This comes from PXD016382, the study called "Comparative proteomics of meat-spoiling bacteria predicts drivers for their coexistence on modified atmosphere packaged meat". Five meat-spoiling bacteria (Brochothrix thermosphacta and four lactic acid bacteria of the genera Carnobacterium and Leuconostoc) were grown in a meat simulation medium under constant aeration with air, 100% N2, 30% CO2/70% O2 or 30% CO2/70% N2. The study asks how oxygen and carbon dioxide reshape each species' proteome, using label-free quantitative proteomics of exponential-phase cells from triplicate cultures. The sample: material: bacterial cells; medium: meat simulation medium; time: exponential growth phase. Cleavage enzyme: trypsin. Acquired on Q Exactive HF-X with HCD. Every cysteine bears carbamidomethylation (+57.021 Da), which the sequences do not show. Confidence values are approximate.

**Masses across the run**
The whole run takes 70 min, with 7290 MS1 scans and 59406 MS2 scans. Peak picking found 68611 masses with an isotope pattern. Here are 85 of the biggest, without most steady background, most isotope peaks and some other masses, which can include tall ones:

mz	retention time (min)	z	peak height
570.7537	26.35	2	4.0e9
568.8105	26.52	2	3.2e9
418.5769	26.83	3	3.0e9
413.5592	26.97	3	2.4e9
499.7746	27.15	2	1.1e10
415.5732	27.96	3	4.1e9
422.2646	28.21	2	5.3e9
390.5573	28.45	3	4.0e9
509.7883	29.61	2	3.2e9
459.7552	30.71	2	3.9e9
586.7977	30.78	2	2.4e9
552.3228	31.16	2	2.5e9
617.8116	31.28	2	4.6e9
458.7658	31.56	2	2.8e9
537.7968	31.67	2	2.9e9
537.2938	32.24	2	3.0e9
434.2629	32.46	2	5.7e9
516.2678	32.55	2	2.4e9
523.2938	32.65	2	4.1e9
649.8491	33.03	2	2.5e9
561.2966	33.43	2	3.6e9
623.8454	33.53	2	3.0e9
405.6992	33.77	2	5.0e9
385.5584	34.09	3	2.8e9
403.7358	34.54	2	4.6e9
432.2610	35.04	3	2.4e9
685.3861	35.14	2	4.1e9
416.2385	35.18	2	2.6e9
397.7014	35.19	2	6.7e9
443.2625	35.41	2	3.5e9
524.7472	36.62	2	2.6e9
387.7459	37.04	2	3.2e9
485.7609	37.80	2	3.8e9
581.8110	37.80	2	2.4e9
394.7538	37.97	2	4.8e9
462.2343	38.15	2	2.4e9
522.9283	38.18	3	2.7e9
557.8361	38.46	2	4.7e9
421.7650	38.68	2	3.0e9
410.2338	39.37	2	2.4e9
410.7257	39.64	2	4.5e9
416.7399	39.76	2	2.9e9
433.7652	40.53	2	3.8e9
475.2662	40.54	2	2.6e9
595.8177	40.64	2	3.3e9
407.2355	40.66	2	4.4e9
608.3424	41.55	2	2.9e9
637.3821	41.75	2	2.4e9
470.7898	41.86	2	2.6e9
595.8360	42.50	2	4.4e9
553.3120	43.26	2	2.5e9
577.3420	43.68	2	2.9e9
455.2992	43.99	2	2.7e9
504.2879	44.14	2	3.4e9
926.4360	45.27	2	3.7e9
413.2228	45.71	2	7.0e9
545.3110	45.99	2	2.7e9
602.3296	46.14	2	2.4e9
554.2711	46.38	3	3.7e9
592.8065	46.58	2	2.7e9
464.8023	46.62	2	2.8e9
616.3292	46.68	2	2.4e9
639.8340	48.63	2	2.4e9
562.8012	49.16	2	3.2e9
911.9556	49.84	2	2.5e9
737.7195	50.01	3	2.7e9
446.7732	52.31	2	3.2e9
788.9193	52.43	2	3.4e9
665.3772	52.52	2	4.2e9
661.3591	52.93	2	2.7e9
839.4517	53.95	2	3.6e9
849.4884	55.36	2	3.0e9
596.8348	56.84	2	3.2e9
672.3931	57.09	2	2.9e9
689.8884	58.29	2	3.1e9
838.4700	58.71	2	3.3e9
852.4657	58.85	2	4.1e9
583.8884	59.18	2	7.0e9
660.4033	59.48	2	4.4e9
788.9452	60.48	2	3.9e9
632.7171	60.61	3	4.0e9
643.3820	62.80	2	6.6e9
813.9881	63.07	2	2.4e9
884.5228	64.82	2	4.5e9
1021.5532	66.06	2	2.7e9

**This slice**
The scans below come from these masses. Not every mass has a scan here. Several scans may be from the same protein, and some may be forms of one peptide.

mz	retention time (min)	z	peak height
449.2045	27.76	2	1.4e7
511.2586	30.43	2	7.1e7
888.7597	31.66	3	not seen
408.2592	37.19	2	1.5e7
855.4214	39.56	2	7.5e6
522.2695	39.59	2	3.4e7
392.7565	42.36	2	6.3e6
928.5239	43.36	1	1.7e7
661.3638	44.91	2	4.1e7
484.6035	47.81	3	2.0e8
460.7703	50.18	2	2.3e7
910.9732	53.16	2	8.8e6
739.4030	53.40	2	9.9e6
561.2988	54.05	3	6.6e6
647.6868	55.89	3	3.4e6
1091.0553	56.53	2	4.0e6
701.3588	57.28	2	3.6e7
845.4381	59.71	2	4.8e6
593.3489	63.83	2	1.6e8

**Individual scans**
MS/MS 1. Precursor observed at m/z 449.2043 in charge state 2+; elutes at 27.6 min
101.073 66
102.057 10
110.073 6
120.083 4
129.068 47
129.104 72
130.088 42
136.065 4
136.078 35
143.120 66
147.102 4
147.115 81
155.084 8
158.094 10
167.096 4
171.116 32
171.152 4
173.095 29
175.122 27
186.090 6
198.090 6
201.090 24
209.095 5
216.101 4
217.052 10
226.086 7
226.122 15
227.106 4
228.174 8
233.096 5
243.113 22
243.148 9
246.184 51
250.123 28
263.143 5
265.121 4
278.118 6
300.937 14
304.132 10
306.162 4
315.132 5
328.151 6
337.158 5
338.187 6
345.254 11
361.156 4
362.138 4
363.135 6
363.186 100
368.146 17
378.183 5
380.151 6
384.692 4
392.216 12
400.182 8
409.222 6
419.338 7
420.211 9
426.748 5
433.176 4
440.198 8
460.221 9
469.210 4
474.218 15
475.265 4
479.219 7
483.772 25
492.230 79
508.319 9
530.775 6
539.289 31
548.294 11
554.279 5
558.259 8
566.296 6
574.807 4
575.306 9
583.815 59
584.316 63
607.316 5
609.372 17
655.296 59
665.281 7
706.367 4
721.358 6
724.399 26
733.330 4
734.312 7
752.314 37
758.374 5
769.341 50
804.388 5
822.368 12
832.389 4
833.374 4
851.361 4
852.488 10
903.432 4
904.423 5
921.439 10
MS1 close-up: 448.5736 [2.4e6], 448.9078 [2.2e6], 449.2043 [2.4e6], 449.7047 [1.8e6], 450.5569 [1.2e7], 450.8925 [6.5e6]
Leading candidate: GANYEGMR
Reliability: confident, 99%
Also possible: none found
Protein: 4-hydroxy-tetrahydrodipicolinate reductase (dapB, A0A291KI08)
Assigned peaks: 101.073 = a2 | 102.057 = imm. E | 129.068 = b2 | 136.078 = imm. Y | 158.094 = y1-NH3 | 175.122 = y1 | 226.086 = b3-NH3 | 243.113 = b3 | 306.162 = y2 | 328.151 = y5^2+ | 363.186 = y3 | 440.198 = prec-H2O^2+ | 474.218 = y4-H2O | 492.230 = y4 | 655.296 = y5 | 752.314 = y6-NH3 | 769.341 = y6 | 822.368 = y7-H2O

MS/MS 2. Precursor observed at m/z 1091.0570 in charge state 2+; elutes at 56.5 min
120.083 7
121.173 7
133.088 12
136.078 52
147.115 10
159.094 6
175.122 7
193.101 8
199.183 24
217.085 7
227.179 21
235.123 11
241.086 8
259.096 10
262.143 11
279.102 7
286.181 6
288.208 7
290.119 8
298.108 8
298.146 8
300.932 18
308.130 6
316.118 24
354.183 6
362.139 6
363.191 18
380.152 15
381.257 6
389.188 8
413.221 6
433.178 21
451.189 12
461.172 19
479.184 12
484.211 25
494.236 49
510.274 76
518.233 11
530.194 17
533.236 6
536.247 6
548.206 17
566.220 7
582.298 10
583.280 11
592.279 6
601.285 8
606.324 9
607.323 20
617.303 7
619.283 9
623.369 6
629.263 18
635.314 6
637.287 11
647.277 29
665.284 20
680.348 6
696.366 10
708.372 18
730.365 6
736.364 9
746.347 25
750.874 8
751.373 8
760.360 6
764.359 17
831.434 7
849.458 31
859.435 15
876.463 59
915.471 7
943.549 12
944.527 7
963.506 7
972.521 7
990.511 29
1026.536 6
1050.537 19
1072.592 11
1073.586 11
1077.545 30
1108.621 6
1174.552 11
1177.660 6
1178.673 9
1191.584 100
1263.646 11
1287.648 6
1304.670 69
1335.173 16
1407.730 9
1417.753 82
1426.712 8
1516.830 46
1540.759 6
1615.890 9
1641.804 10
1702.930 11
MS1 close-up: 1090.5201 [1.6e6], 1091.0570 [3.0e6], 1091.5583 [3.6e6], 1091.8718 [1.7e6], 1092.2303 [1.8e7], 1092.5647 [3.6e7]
Leading candidate: EEGYSVVLINSNPATIMTDK
Reliability: confident, 99%
Also possible: none found
Protein: Carbamoyl phosphate synthase large chain (carB, A0A1D2LXX8)
Assigned peaks: 136.078 = imm. Y | 147.115 = y1 | 199.183 = int LI-CO | 217.085 = int TD | 227.179 = int LI | 241.086 = b2-H2O | 259.096 = b2 | 262.143 = y2 | 286.181 = int SVV | 290.119 = int GYS-H2O | 298.108 = b3-H2O | 308.130 = int GYS | 316.118 = b3 | 363.191 = y3 | 451.189 = a4 | 461.172 = b4-H2O | 479.184 = b4 | 494.236 = y4 | 548.206 = b5-H2O | 566.220 = b5 | 607.323 = y5 | 637.287 = a6 | 647.277 = b6-H2O | 665.284 = b6 | 708.372 = y6 | 736.364 = a7 | 746.347 = b7-H2O | 764.359 = b7 | 859.435 = b8-H2O | 876.463 = y8 | 972.521 = b9-H2O | 1026.536 = y19^2+ | 1077.545 = y10 | 1174.552 = y11-NH3 | 1287.648 = y12-NH3 | 1304.670 = y12 | 1417.753 = y13 | 1516.830 = y14 | 1615.890 = y15 | 1702.930 = y16

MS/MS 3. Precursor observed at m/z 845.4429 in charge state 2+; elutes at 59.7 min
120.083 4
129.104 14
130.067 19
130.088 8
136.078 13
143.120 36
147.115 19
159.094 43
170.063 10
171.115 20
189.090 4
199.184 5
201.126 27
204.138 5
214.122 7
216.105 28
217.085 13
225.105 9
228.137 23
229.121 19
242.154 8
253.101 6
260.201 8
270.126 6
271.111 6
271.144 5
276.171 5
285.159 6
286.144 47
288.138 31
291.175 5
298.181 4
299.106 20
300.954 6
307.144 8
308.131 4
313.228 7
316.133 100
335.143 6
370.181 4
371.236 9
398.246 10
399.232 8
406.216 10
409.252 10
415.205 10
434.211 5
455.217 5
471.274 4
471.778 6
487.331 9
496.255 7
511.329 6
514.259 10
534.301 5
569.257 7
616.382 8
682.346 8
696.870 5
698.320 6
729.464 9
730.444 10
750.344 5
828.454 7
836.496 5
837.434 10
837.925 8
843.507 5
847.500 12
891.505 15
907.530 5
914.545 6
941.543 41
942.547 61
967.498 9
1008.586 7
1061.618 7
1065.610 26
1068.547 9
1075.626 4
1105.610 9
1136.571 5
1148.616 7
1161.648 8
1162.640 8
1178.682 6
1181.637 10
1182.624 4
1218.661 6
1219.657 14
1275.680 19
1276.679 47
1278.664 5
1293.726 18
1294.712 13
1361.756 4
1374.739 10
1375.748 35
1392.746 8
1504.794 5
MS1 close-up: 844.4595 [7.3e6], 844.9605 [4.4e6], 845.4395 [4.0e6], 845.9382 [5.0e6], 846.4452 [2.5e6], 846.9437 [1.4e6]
Leading candidate: WEVGGGYPDIENLIK
Reliability: confident, 99%
Also possible: none found
Protein: Putative HTH-type transcriptional regulator (BTBSAS_60082, A0A1D2KEV7)
Assigned peaks: 129.104 = y1-H2O | 130.088 = y1-NH3 | 136.078 = imm. Y | 147.115 = y1 | 159.094 = imm. W | 214.122 = int VGG | 260.201 = y2 | 271.144 = int VGGG | 286.144 = int EVG | 288.138 = a2 | 316.133 = b2 | 335.143 = int GGGY | 415.205 = b3 | 455.217 = int PDIE | 471.274 = y8^2+ | 487.331 = y4 | 616.382 = y5 | 682.346 = int PDIENL | 729.464 = y6 | 941.543 = y8 | 1161.648 = y10 | 1218.661 = y11 | 1275.680 = y12 | 1374.739 = y13

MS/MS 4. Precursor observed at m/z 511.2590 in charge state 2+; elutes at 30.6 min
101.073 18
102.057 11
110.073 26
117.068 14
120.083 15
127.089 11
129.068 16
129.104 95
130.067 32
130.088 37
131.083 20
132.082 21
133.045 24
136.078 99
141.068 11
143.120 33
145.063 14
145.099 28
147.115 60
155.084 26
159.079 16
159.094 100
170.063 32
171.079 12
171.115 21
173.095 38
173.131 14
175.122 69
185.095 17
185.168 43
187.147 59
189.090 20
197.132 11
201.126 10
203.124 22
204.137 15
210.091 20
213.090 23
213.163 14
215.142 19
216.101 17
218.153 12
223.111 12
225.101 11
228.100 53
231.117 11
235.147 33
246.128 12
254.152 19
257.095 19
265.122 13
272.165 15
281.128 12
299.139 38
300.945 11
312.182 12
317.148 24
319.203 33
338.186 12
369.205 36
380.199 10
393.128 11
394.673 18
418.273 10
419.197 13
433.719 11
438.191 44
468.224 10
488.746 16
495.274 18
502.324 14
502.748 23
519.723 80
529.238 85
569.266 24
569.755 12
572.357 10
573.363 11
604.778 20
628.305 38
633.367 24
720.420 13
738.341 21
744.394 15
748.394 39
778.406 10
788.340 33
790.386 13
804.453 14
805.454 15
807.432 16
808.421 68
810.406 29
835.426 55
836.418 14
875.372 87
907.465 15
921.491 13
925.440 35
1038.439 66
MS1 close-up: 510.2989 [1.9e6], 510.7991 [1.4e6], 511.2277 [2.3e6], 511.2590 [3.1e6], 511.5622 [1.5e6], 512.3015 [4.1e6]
Leading candidate: WSDGSAVTAK
Reliability: confident, 99%
Also possible: none found
Protein: Peptide ABC transporter substrate-binding protein (CNY62_02685, A0A1D2LUF9)
Assigned peaks: 129.104 = y1-H2O | 130.088 = y1-NH3 | 147.115 = y1 | 159.094 = imm. W | 201.126 = y2-NH3 | 218.153 = y2 | 246.128 = a2 | 319.203 = y3 | 418.273 = y4 | 502.748 = prec-NH3^2+ | 633.367 = y7 | 748.394 = y8 | 835.426 = y9

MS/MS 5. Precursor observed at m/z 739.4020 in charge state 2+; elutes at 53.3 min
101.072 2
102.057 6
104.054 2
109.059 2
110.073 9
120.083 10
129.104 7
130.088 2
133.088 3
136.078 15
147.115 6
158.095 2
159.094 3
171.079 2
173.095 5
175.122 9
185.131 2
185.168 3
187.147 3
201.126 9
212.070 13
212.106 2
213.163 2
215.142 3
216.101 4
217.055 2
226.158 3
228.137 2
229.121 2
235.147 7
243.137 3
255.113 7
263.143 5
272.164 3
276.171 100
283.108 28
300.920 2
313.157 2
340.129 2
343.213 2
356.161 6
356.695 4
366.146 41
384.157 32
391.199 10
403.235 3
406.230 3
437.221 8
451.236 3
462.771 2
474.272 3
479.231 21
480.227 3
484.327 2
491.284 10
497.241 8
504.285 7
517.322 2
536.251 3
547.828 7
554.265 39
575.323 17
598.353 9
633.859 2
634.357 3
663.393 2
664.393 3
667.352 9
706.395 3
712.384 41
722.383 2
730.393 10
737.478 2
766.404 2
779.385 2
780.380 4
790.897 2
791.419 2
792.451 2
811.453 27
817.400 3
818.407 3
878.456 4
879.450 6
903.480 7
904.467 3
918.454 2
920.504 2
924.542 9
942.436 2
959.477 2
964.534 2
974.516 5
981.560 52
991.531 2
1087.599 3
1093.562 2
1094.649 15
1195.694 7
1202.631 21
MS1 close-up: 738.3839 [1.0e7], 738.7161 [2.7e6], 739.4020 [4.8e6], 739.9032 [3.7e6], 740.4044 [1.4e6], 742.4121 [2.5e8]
Leading candidate: no confident match

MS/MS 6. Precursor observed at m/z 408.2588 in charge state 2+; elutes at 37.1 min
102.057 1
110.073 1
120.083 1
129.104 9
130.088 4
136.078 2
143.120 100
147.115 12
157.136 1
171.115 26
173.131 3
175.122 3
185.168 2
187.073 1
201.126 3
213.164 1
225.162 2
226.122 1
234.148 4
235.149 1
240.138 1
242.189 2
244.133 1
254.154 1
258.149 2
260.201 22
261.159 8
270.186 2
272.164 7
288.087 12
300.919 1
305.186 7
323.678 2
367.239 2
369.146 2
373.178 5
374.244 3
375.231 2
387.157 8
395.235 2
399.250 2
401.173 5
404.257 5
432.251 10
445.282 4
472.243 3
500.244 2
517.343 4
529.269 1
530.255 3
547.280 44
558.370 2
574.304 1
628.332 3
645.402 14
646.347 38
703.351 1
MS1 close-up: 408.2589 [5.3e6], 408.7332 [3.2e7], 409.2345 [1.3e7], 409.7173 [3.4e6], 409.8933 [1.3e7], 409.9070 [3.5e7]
Leading candidate: AVSLAINK
Reliability: confident, 99%
Also possible: none found
Protein: Peptide ABC transporter substrate-binding protein (CNY62_02685, A0A1D2LUF9)
Assigned peaks: 129.104 = y1-H2O | 130.088 = y1-NH3 | 143.120 = a2 | 147.115 = y1 | 171.115 = b2 | 173.131 = int SL-CO | 201.126 = int SL | 240.138 = b3-H2O | 244.133 = y2-NH3 | 254.154 = int SLA-H2O | 258.149 = b3 | 261.159 = y2 | 272.164 = int SLA | 374.244 = y3 | 399.250 = prec-H2O^2+ | 445.282 = y4 | 558.370 = y5 | 645.402 = y6

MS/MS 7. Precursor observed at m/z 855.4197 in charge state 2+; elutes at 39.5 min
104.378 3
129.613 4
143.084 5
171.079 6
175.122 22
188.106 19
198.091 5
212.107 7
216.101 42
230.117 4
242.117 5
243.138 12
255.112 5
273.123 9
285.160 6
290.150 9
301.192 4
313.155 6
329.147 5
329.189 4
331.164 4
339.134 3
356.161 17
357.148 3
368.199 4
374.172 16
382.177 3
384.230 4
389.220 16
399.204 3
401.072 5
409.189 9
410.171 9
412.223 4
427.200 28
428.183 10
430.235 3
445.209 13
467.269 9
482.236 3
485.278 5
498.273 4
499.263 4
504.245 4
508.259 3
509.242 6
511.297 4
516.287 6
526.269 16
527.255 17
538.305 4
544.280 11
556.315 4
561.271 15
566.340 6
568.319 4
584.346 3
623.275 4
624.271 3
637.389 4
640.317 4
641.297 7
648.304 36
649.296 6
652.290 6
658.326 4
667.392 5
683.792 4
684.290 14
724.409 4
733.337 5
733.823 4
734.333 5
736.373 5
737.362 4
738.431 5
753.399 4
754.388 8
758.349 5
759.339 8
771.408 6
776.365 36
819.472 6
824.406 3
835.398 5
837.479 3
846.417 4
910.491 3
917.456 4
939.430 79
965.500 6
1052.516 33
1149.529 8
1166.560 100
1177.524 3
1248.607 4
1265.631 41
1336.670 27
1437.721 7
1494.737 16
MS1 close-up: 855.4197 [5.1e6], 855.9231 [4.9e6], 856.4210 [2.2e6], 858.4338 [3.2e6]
Leading candidate: NTGTAVNLYQSGDVDR
Reliability: confident, 99%
Also possible: none found
Protein: Peptide ABC transporter substrate-binding protein (CNY62_02685, A0A1D2LUF9)
Assigned peaks: 175.122 = y1 | 188.106 = a2 | 198.091 = b2-H2O | 212.107 = int GTA-H2O | 216.101 = b2 | 230.117 = int GTA | 255.112 = b3-H2O | 273.123 = b3 | 285.160 = int AVN | 290.150 = y2 | 329.189 = int GTAV | 331.164 = int TGTA | 356.161 = b4-H2O | 357.148 = b4-NH3 | 374.172 = b4 | 389.220 = y3 | 427.200 = b5-H2O | 428.183 = b5-NH3 | 445.209 = b5 | 504.245 = y4 | 516.287 = a6 | 526.269 = b6-H2O | 527.255 = b6-NH3 | 544.280 = b6 | 561.271 = y5 | 640.317 = b7-H2O | 641.297 = b7-NH3 | 648.304 = y6 | 658.326 = b7 | 753.399 = b8-H2O | 754.388 = b8-NH3 | 758.349 = y7-H2O | 759.339 = y7-NH3 | 771.408 = b8 | 776.365 = y7 | 846.417 = prec-H2O^2+ | 917.456 = b9-NH3 | 939.430 = y8 | 1052.516 = y9 | 1149.529 = y10-NH3 | 1166.560 = y10 | 1248.607 = y11-NH3 | 1265.631 = y11 | 1336.670 = y12 | 1437.721 = y13 | 1494.737 = y14

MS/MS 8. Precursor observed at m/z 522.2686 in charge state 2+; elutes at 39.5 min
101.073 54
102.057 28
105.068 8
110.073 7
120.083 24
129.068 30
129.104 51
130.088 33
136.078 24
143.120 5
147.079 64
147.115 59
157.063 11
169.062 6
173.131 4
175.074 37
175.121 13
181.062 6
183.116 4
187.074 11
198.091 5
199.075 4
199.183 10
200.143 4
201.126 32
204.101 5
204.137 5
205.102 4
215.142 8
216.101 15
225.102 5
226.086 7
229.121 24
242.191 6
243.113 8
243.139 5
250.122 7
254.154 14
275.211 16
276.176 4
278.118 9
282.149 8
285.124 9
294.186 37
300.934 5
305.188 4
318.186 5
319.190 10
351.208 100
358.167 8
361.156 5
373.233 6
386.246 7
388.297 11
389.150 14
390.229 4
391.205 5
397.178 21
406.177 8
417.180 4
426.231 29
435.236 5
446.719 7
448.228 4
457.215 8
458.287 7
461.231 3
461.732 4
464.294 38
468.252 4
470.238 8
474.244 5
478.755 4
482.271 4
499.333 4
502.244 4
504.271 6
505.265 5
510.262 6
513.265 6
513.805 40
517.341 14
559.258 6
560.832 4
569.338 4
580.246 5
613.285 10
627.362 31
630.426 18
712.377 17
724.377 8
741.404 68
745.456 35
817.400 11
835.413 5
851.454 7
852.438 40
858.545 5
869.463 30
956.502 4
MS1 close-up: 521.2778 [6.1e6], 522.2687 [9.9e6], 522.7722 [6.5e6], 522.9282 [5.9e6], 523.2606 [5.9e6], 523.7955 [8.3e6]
Leading candidate: SSQNYIGFK
Reliability: confident, 99%
Also possible: none found
Protein: Peptide ABC transporter substrate-binding protein (CNY62_02685, A0A1D2LUF9)
Assigned peaks: 101.073 = imm. Q | 120.083 = imm. F | 129.104 = y1-H2O | 130.088 = y1-NH3 | 136.078 = imm. Y | 147.079 = a2 | 147.115 = y1 | 157.063 = b2-H2O | 175.074 = b2 | 198.091 = int SQ-H2O | 205.102 = int GF | 216.101 = int SQ | 243.113 = int QN | 250.122 = int NY-CO | 276.176 = y2-H2O | 278.118 = int NY | 285.124 = b3-H2O | 294.186 = y2 | 318.186 = int IGF | 351.208 = y3 | 391.205 = int NYI | 406.177 = int QNY | 417.180 = b4 | 435.236 = y7^2+ | 448.228 = int NYIG | 464.294 = y4 | 470.238 = y8-NH3^2+ | 478.755 = y8^2+ | 513.265 = prec-H2O^2+ | 580.246 = b5 | 627.362 = y5 | 724.377 = y6-NH3 | 741.404 = y6 | 852.438 = y7-NH3 | 869.463 = y7 | 956.502 = y8

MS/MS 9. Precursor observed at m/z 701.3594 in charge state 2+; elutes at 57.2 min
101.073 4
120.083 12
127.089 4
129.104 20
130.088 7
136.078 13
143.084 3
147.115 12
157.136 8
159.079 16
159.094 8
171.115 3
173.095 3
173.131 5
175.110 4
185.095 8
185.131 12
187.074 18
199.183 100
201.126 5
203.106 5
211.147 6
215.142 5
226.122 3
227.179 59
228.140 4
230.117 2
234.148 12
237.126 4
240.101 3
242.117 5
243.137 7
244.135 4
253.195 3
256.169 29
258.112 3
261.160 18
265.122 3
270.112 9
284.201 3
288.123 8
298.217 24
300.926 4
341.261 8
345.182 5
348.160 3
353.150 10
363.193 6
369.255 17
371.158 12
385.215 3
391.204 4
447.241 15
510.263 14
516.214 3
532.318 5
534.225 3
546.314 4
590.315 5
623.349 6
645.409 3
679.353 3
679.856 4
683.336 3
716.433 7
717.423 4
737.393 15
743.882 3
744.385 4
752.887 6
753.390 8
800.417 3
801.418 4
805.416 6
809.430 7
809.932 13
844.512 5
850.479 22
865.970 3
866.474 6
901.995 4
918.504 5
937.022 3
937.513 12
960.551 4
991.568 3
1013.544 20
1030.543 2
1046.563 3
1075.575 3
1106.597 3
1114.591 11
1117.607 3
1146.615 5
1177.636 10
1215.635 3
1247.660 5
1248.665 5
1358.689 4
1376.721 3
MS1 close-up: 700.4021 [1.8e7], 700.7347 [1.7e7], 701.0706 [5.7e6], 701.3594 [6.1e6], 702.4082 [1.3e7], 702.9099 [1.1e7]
Leading candidate: DATTYLNIFESK
Reliability: confident, 99%
Also possible: none found
Protein: Peptide ABC transporter substrate-binding protein (CNY62_02685, A0A1D2LUF9)
Assigned peaks: 120.083 = imm. F | 129.104 = y1-H2O | 130.088 = y1-NH3 | 136.078 = imm. Y | 147.115 = y1 | 159.079 = a2 | 187.074 = b2 | 234.148 = y2 | 270.112 = b3-H2O | 288.123 = b3 | 345.182 = y3-H2O | 363.193 = y3 | 371.158 = b4-H2O | 391.204 = int YLN | 510.263 = y4 | 534.225 = b5-H2O | 623.349 = y5 | 737.393 = y6 | 850.479 = y7 | 1013.544 = y8 | 1114.591 = y9 | 1215.635 = y10

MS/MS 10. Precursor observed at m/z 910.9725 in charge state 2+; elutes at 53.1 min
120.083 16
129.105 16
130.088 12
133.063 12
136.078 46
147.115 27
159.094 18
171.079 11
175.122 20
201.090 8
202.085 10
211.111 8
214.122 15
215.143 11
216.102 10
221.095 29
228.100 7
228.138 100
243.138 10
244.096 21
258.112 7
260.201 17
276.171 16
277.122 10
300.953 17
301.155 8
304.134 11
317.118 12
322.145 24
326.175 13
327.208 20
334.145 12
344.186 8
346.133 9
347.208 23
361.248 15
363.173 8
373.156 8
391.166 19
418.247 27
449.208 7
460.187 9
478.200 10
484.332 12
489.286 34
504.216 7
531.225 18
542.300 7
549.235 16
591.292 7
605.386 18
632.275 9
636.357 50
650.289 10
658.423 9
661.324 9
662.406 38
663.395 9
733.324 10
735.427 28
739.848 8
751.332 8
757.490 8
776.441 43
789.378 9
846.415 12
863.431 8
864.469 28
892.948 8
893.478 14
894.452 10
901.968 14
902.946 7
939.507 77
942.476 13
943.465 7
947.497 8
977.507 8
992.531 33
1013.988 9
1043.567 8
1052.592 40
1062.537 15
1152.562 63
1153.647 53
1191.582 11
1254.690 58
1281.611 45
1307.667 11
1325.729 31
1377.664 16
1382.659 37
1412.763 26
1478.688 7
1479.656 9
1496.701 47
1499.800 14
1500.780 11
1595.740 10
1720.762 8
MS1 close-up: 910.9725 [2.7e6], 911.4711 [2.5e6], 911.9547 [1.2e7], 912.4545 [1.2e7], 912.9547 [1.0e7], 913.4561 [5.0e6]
Leading candidate: YGTSSATTLYNGPFTLK
Reliability: confident, 99%
Also possible: none found
Protein: Peptide ABC transporter substrate-binding protein (CNY62_02685, A0A1D2LUF9)
Assigned peaks: 120.083 = imm. F | 129.105 = y1-H2O | 130.088 = y1-NH3 | 136.078 = imm. Y | 147.115 = y1 | 221.095 = b2 | 260.201 = y2 | 304.134 = b3-H2O | 322.145 = b3 | 361.248 = y3 | 391.166 = b4-H2O | 478.200 = b5-H2O | 549.235 = b6-H2O | 650.289 = b7-H2O | 751.332 = b8-H2O | 776.441 = y7 | 901.968 = prec-H2O^2+ | 939.507 = y8 | 1052.592 = y9 | 1153.647 = y10 | 1254.690 = y11 | 1325.729 = y12 | 1412.763 = y13 | 1499.800 = y14
Apparently also in the isolation window: INVNTECQEVFAAATR [z=2] - 175.122 = y1 | 228.138 = b2 | 276.171 = y2 | 327.208 = b3 | 347.208 = y3 | 418.247 = y4 | 489.286 = y5 | 542.300 = b5 | 636.357 = y6 | 735.427 = y7 | 864.469 = y8 | 992.531 = y9 | 1152.562 = y10 | 1281.611 = y11 | 1382.659 = y12 | 1496.701 = y13

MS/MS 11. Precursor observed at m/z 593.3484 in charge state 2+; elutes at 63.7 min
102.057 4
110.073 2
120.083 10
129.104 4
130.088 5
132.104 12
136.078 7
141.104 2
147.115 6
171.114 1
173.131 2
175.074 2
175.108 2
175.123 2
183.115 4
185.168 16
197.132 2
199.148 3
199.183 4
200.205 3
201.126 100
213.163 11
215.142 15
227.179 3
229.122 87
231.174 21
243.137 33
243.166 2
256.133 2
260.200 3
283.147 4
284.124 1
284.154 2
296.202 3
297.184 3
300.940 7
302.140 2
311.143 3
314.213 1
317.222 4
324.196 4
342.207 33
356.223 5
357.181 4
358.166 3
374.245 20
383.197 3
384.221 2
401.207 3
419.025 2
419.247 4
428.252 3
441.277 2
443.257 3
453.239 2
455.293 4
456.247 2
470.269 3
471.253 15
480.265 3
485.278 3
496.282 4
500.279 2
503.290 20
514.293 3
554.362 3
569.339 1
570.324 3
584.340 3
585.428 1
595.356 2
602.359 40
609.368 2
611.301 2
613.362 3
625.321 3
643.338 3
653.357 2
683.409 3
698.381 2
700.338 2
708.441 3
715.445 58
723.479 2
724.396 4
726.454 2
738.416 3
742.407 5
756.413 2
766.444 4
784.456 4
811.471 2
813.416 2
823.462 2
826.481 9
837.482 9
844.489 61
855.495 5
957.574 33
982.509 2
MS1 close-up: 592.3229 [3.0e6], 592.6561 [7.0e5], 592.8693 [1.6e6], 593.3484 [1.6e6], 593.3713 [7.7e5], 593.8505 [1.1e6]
Leading candidate: DLLEIVEGGLK
Reliability: confident, 99%
Also possible: none found
Protein: Carbamoyl phosphate synthase large chain (carB, A0A1D2LXX8)
Assigned peaks: 102.057 = imm. E | 129.104 = y1-H2O | 130.088 = y1-NH3 | 147.115 = y1 | 171.114 = int GL | 185.168 = int IV-CO | 199.183 = int LL-CO | 201.126 = a2 | 213.163 = int IV | 215.142 = int LE-CO | 227.179 = int LL | 229.122 = b2 | 243.137 = int LE | 260.200 = y2 | 314.213 = a3 | 317.222 = y3 | 324.196 = b3-H2O | 342.207 = b3 | 356.223 = int LLE | 357.181 = int EGGL | 374.245 = y4 | 443.257 = a4 | 453.239 = b4-H2O | 455.293 = int LEIV | 471.253 = b4 | 485.278 = y5-H2O | 503.290 = y5 | 584.340 = b5 | 602.359 = y6 | 683.409 = b6 | 715.445 = y7 | 826.481 = y8-H2O | 844.489 = y8 | 957.574 = y9

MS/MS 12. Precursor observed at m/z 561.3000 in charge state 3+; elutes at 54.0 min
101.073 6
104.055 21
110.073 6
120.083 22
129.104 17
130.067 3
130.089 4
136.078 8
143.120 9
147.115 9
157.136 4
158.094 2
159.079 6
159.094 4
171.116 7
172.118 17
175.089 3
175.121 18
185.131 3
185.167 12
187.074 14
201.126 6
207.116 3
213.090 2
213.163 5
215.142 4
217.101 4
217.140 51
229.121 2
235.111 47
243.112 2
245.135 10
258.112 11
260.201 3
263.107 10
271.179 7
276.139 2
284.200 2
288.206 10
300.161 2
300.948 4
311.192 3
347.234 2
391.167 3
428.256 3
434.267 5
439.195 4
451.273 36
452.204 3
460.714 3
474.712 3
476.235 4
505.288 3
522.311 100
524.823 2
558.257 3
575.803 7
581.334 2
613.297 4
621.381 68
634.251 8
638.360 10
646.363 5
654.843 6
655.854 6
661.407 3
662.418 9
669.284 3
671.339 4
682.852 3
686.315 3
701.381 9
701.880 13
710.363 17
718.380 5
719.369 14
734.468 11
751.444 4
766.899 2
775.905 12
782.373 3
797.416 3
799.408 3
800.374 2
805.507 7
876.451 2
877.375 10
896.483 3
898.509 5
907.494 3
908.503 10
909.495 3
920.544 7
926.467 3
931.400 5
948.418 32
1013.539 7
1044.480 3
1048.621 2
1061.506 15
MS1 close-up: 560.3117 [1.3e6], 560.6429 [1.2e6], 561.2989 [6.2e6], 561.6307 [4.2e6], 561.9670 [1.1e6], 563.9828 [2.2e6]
Leading candidate: DFQNEKDALVAYLR
Reliability: confident, 99%
Also possible: none found
Protein: Peptide ABC transporter substrate-binding protein (CNY62_02685, A0A1D2LUF9)
Assigned peaks: 101.073 = imm. Q | 120.083 = imm. F | 136.078 = imm. Y | 143.120 = int VA-CO | 157.136 = int AL-CO | 158.094 = y1-NH3 | 159.079 = int DA-CO | 171.116 = int VA | 175.121 = y1 | 185.131 = int AL | 185.167 = int LV-CO | 187.074 = int DA | 213.163 = int LV | 235.111 = a2 | 243.112 = int QN | 263.107 = b2 | 271.179 = y2-NH3 | 276.139 = int FQ | 284.200 = int ALV | 288.206 = y2 | 300.161 = int DAL | 311.192 = y5^2+ | 391.167 = b3 | 428.256 = int KDAL | 439.195 = b7^2+ | 451.273 = y3 | 474.712 = b8^2+ | 505.288 = y4-NH3 | 522.311 = y4 | 524.823 = y9^2+ | 621.381 = y5 | 634.251 = b5 | 646.363 = y11^2+ | 701.381 = y12-H2O^2+ | 701.880 = y12-NH3^2+ | 734.468 = y6 | 805.507 = y7 | 877.375 = b7 | 920.544 = y8 | 931.400 = b8-NH3 | 948.418 = b8 | 1044.480 = b9-NH3 | 1048.621 = y9 | 1061.506 = b9
Apparently also in the isolation window: MLEGTHDFLGFSSLK [z=3] - 147.115 = y1 | 245.135 = b2 | 260.201 = y2 | 347.234 = y3 | 434.267 = y4 | 581.334 = y5 | 638.360 = y6 | 751.444 = y7 | 1013.539 = y9

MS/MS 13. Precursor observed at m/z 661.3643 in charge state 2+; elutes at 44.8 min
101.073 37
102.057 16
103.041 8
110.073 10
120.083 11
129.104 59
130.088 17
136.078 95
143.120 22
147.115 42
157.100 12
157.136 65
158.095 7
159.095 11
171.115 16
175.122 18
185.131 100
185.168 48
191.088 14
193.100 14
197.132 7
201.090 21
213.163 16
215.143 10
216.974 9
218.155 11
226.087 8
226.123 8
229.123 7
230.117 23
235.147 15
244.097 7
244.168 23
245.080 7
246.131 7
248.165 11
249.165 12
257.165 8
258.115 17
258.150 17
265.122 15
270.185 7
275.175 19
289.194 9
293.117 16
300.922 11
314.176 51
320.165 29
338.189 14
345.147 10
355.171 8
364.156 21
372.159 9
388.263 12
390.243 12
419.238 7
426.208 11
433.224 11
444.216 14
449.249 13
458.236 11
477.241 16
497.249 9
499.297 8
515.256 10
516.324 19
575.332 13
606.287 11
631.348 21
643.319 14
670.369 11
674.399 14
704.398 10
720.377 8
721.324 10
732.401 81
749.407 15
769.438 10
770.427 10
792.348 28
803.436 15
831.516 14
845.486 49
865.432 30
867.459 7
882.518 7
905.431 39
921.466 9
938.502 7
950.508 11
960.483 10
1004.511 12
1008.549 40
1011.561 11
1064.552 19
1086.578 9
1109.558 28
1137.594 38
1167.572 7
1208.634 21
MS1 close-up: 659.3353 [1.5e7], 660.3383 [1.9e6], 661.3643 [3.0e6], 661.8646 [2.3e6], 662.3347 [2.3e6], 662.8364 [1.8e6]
Leading candidate: IAEYITDQLQK
Reliability: confident, 99%
Also possible: none found
Protein: Peptide ABC transporter substrate-binding protein (CNY62_02685, A0A1D2LUF9)
Assigned peaks: 101.073 = imm. Q | 102.057 = imm. E | 129.104 = y1-H2O | 130.088 = y1-NH3 | 136.078 = imm. Y | 147.115 = y1 | 157.136 = a2 | 185.131 = b2 | 257.165 = y2-H2O | 258.150 = y2-NH3 | 275.175 = y2 | 314.176 = b3 | 345.147 = int TDQ | 364.156 = int AEY | 388.263 = y3 | 449.249 = a4 | 477.241 = b4 | 499.297 = y4-NH3 | 516.324 = y4 | 631.348 = y5 | 732.401 = y6 | 845.486 = y7 | 1008.549 = y8 | 1137.594 = y9 | 1208.634 = y10
Apparently also in the isolation window: GVYVLADSGEGEK [z=2] - 157.100 = b2 | 320.165 = b3 | 419.238 = b4 | 792.348 = y8 | 905.431 = y9 | 1004.511 = y10 | 1167.572 = y11

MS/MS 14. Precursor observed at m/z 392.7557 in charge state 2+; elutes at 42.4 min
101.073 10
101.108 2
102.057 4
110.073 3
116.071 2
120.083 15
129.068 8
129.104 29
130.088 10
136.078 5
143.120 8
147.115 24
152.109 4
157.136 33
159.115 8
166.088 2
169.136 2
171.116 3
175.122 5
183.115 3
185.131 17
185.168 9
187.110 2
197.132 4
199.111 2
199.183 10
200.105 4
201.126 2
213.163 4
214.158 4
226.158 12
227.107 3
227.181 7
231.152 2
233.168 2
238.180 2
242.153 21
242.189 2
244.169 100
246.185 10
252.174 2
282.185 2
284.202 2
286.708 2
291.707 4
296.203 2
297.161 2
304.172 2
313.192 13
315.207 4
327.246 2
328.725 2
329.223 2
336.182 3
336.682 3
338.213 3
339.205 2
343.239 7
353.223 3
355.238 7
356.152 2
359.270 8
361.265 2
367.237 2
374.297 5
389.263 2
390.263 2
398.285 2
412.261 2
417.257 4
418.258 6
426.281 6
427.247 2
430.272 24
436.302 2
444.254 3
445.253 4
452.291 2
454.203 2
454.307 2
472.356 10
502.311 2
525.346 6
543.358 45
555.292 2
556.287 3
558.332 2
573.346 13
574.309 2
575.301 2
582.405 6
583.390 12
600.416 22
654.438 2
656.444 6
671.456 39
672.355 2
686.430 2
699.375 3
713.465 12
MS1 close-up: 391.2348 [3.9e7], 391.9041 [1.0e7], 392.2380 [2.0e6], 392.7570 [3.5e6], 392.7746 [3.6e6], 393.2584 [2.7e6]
Leading candidate: AGILSVPK
Reliability: confident, 99%
Also possible: none found
Protein: Amino acid ABC transporter permease (glnM, A0A1D2LU45)
Assigned peaks: 101.073 = a2 | 101.108 = imm. K | 129.068 = b2 | 129.104 = y1-H2O | 130.088 = y1-NH3 | 147.115 = y1 | 214.158 = a3 | 226.158 = y2-H2O | 242.153 = b3 | 244.169 = y2 | 284.202 = int GIL | 327.246 = a4 | 328.725 = y6^2+ | 343.239 = y3 | 355.238 = b4 | 412.261 = y4-H2O | 430.272 = y4 | 525.346 = y5-H2O | 543.358 = y5 | 656.444 = y6 | 713.465 = y7
Apparently also in the isolation window: LAQLLVK [z=2] - 185.131 = b2 | 246.185 = y2 | 313.192 = b3 | 359.270 = y3 | 472.356 = y4 | 600.416 = y5 | 671.456 = y6

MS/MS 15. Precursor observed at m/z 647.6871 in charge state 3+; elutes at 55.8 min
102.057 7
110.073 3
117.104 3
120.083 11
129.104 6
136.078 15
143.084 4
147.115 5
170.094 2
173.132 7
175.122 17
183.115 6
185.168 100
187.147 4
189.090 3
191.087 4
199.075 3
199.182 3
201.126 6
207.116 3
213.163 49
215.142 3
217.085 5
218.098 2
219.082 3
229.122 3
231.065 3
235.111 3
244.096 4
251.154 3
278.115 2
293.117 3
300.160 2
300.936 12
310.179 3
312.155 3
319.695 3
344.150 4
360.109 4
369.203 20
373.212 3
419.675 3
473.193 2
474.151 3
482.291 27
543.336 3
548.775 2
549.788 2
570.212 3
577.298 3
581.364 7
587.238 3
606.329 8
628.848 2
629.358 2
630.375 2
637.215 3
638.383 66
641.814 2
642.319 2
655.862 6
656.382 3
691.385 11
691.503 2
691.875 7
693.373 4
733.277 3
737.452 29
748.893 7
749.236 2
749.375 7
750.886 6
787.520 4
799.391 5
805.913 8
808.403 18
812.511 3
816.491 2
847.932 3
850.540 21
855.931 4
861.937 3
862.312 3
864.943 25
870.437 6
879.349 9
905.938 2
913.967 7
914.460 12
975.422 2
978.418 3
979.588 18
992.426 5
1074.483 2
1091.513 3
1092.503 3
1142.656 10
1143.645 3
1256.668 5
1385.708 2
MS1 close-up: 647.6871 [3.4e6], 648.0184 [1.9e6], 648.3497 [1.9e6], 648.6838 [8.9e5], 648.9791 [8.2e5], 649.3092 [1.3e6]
Leading candidate: LVLN[Deamidated]DENYELVGVLGHR
Reliability: confident, 99%
Also possible: none found
Protein: 4-hydroxy-tetrahydrodipicolinate reductase (dapB, A0A291KI08)
Assigned peaks: 102.057 = imm. E | 110.073 = imm. H | 136.078 = imm. Y | 175.122 = y1 | 185.168 = a2 | 201.126 = int LN[Deamidated]-CO | 213.163 = b2 | 229.122 = int LN[Deamidated] | 231.065 = int N[Deamidated]D | 244.096 = int EN | 278.115 = int NY | 293.117 = int YE | 319.695 = y6^2+ | 344.150 = int LN[Deamidated]D | 360.109 = int N[Deamidated]DE | 369.203 = y3 | 473.193 = int LN[Deamidated]DE | 474.151 = int N[Deamidated]DEN | 482.291 = y4 | 581.364 = y5 | 628.848 = y11^2+ | 638.383 = y6 | 693.373 = y12^2+ | 737.452 = y7 | 750.886 = y13^2+ | 799.391 = b7 | 808.403 = y14^2+ | 850.540 = y8 | 855.931 = y15-H2O^2+ | 864.943 = y15^2+ | 979.588 = y9 | 1074.483 = b9-NH3 | 1091.513 = b9 | 1142.656 = y10

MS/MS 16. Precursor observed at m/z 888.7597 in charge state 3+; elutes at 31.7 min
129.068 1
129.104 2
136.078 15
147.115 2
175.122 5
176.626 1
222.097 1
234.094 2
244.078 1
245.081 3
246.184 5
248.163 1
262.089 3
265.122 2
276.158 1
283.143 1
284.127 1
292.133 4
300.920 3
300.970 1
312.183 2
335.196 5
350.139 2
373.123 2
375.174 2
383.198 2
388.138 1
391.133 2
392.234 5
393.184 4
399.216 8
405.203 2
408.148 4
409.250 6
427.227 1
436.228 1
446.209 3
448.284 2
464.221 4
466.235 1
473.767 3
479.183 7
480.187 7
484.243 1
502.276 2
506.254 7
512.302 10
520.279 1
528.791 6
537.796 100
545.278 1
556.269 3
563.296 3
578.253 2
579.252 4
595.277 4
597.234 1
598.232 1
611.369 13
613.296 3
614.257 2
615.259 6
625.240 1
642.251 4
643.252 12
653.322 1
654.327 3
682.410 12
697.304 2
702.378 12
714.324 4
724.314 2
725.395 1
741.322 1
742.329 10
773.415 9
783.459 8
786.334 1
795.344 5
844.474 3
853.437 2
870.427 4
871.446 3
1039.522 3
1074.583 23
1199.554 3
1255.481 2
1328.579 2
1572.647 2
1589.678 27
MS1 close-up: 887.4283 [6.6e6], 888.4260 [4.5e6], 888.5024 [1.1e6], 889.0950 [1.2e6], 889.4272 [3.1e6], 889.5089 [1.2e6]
Leading candidate: not identified

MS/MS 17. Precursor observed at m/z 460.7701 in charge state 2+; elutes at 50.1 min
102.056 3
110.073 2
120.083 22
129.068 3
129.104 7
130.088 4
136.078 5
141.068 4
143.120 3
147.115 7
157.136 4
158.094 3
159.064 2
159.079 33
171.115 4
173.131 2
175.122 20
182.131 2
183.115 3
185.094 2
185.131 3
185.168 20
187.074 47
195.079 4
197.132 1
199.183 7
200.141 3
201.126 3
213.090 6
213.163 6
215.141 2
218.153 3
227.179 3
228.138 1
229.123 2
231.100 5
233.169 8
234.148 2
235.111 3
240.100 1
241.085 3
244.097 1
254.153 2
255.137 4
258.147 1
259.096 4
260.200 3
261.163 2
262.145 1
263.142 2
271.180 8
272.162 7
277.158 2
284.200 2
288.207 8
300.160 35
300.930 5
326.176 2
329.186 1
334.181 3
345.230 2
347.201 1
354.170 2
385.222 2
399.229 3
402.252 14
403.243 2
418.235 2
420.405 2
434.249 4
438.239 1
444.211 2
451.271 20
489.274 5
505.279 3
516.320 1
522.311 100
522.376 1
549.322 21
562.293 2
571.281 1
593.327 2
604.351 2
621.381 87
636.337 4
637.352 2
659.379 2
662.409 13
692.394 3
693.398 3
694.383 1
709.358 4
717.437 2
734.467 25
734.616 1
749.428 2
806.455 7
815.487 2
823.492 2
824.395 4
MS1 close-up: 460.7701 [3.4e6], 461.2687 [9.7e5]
Against scan 12, this peptide measures about 761.35 Da lighter. Shared peaks include scan 12's y1, y2, y3, y4, y5 and y6. Shifted by that mass: scan 12's b9 to 300.160 (b3 here).
Leading candidate: DALVAYLR
Reliability: confident, 99%
Also possible: none found
Protein: Peptide ABC transporter substrate-binding protein (CNY62_02685, A0A1D2LUF9)
Assigned peaks: 136.078 = imm. Y | 143.120 = int VA-CO | 157.136 = int AL-CO | 158.094 = y1-NH3 | 159.079 = a2 | 171.115 = int VA | 175.122 = y1 | 185.131 = int AL | 185.168 = int LV-CO | 187.074 = b2 | 213.163 = int LV | 235.111 = int AY | 271.180 = y2-NH3 | 272.162 = a3 | 277.158 = int YL | 284.200 = int ALV | 288.207 = y2 | 300.160 = b3 | 334.181 = int VAY | 399.229 = b4 | 434.249 = y3-NH3 | 451.271 = y3 | 505.279 = y4-NH3 | 522.311 = y4 | 604.351 = y5-NH3 | 621.381 = y5 | 717.437 = y6-NH3 | 734.467 = y6

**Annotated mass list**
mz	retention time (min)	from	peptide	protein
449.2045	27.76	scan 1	GANYEGMR	dapB
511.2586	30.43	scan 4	WSDGSAVTAK	Peptide ABC transporter substrate-binding protein (A0A1D2LUF9)
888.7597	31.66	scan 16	unlabelled	-
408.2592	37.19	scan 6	AVSLAINK	Peptide ABC transporter substrate-binding protein (A0A1D2LUF9)
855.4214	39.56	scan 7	NTGTAVNLYQSGDVDR	Peptide ABC transporter substrate-binding protein (A0A1D2LUF9)
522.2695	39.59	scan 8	SSQNYIGFK	Peptide ABC transporter substrate-binding protein (A0A1D2LUF9)
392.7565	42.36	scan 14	AGILSVPK	glnM
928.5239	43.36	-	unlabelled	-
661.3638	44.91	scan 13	IAEYITDQLQK	Peptide ABC transporter substrate-binding protein (A0A1D2LUF9)
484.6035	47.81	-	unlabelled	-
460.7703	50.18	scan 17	DALVAYLR	Peptide ABC transporter substrate-binding protein (A0A1D2LUF9)
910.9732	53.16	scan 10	YGTSSATTLYNGPFTLK	Peptide ABC transporter substrate-binding protein (A0A1D2LUF9)
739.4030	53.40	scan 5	unlabelled	-
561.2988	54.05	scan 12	DFQNEKDALVAYLR	Peptide ABC transporter substrate-binding protein (A0A1D2LUF9)
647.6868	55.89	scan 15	LVLN[Deamidated]DENYELVGVLGHR	dapB
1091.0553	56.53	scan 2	EEGYSVVLINSNPATIMTDK	carB
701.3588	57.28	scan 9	DATTYLNIFESK	Peptide ABC transporter substrate-binding protein (A0A1D2LUF9)
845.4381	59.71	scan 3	WEVGGGYPDIENLIK	Putative HTH-type transcriptional regulator (A0A1D2KEV7)
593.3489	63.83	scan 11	DLLEIVEGGLK	carB

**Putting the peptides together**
- Scans 1 and 15: 2 peptides of 4-hydroxy-tetrahydrodipicolinate reductase (dapB, A0A291KI08). These scans cover residues 23-39 and 198-205 of its 267 residues.
- Scans 2 and 11: 2 peptides of Carbamoyl phosphate synthase large chain (carB, A0A1D2LXX8). These scans cover residues 39-58 and 187-197 of its 1058 residues.
- Scans 4, 6, 7, 8, 9, 10, 12, 13 and 17: 9 peptides of Peptide ABC transporter substrate-binding protein (CNY62_02685, A0A1D2LUF9). These scans cover residues 110-119, 206-222, 257-272, 288-301, 318-325, 404-414 and 453-473 of its 549 residues.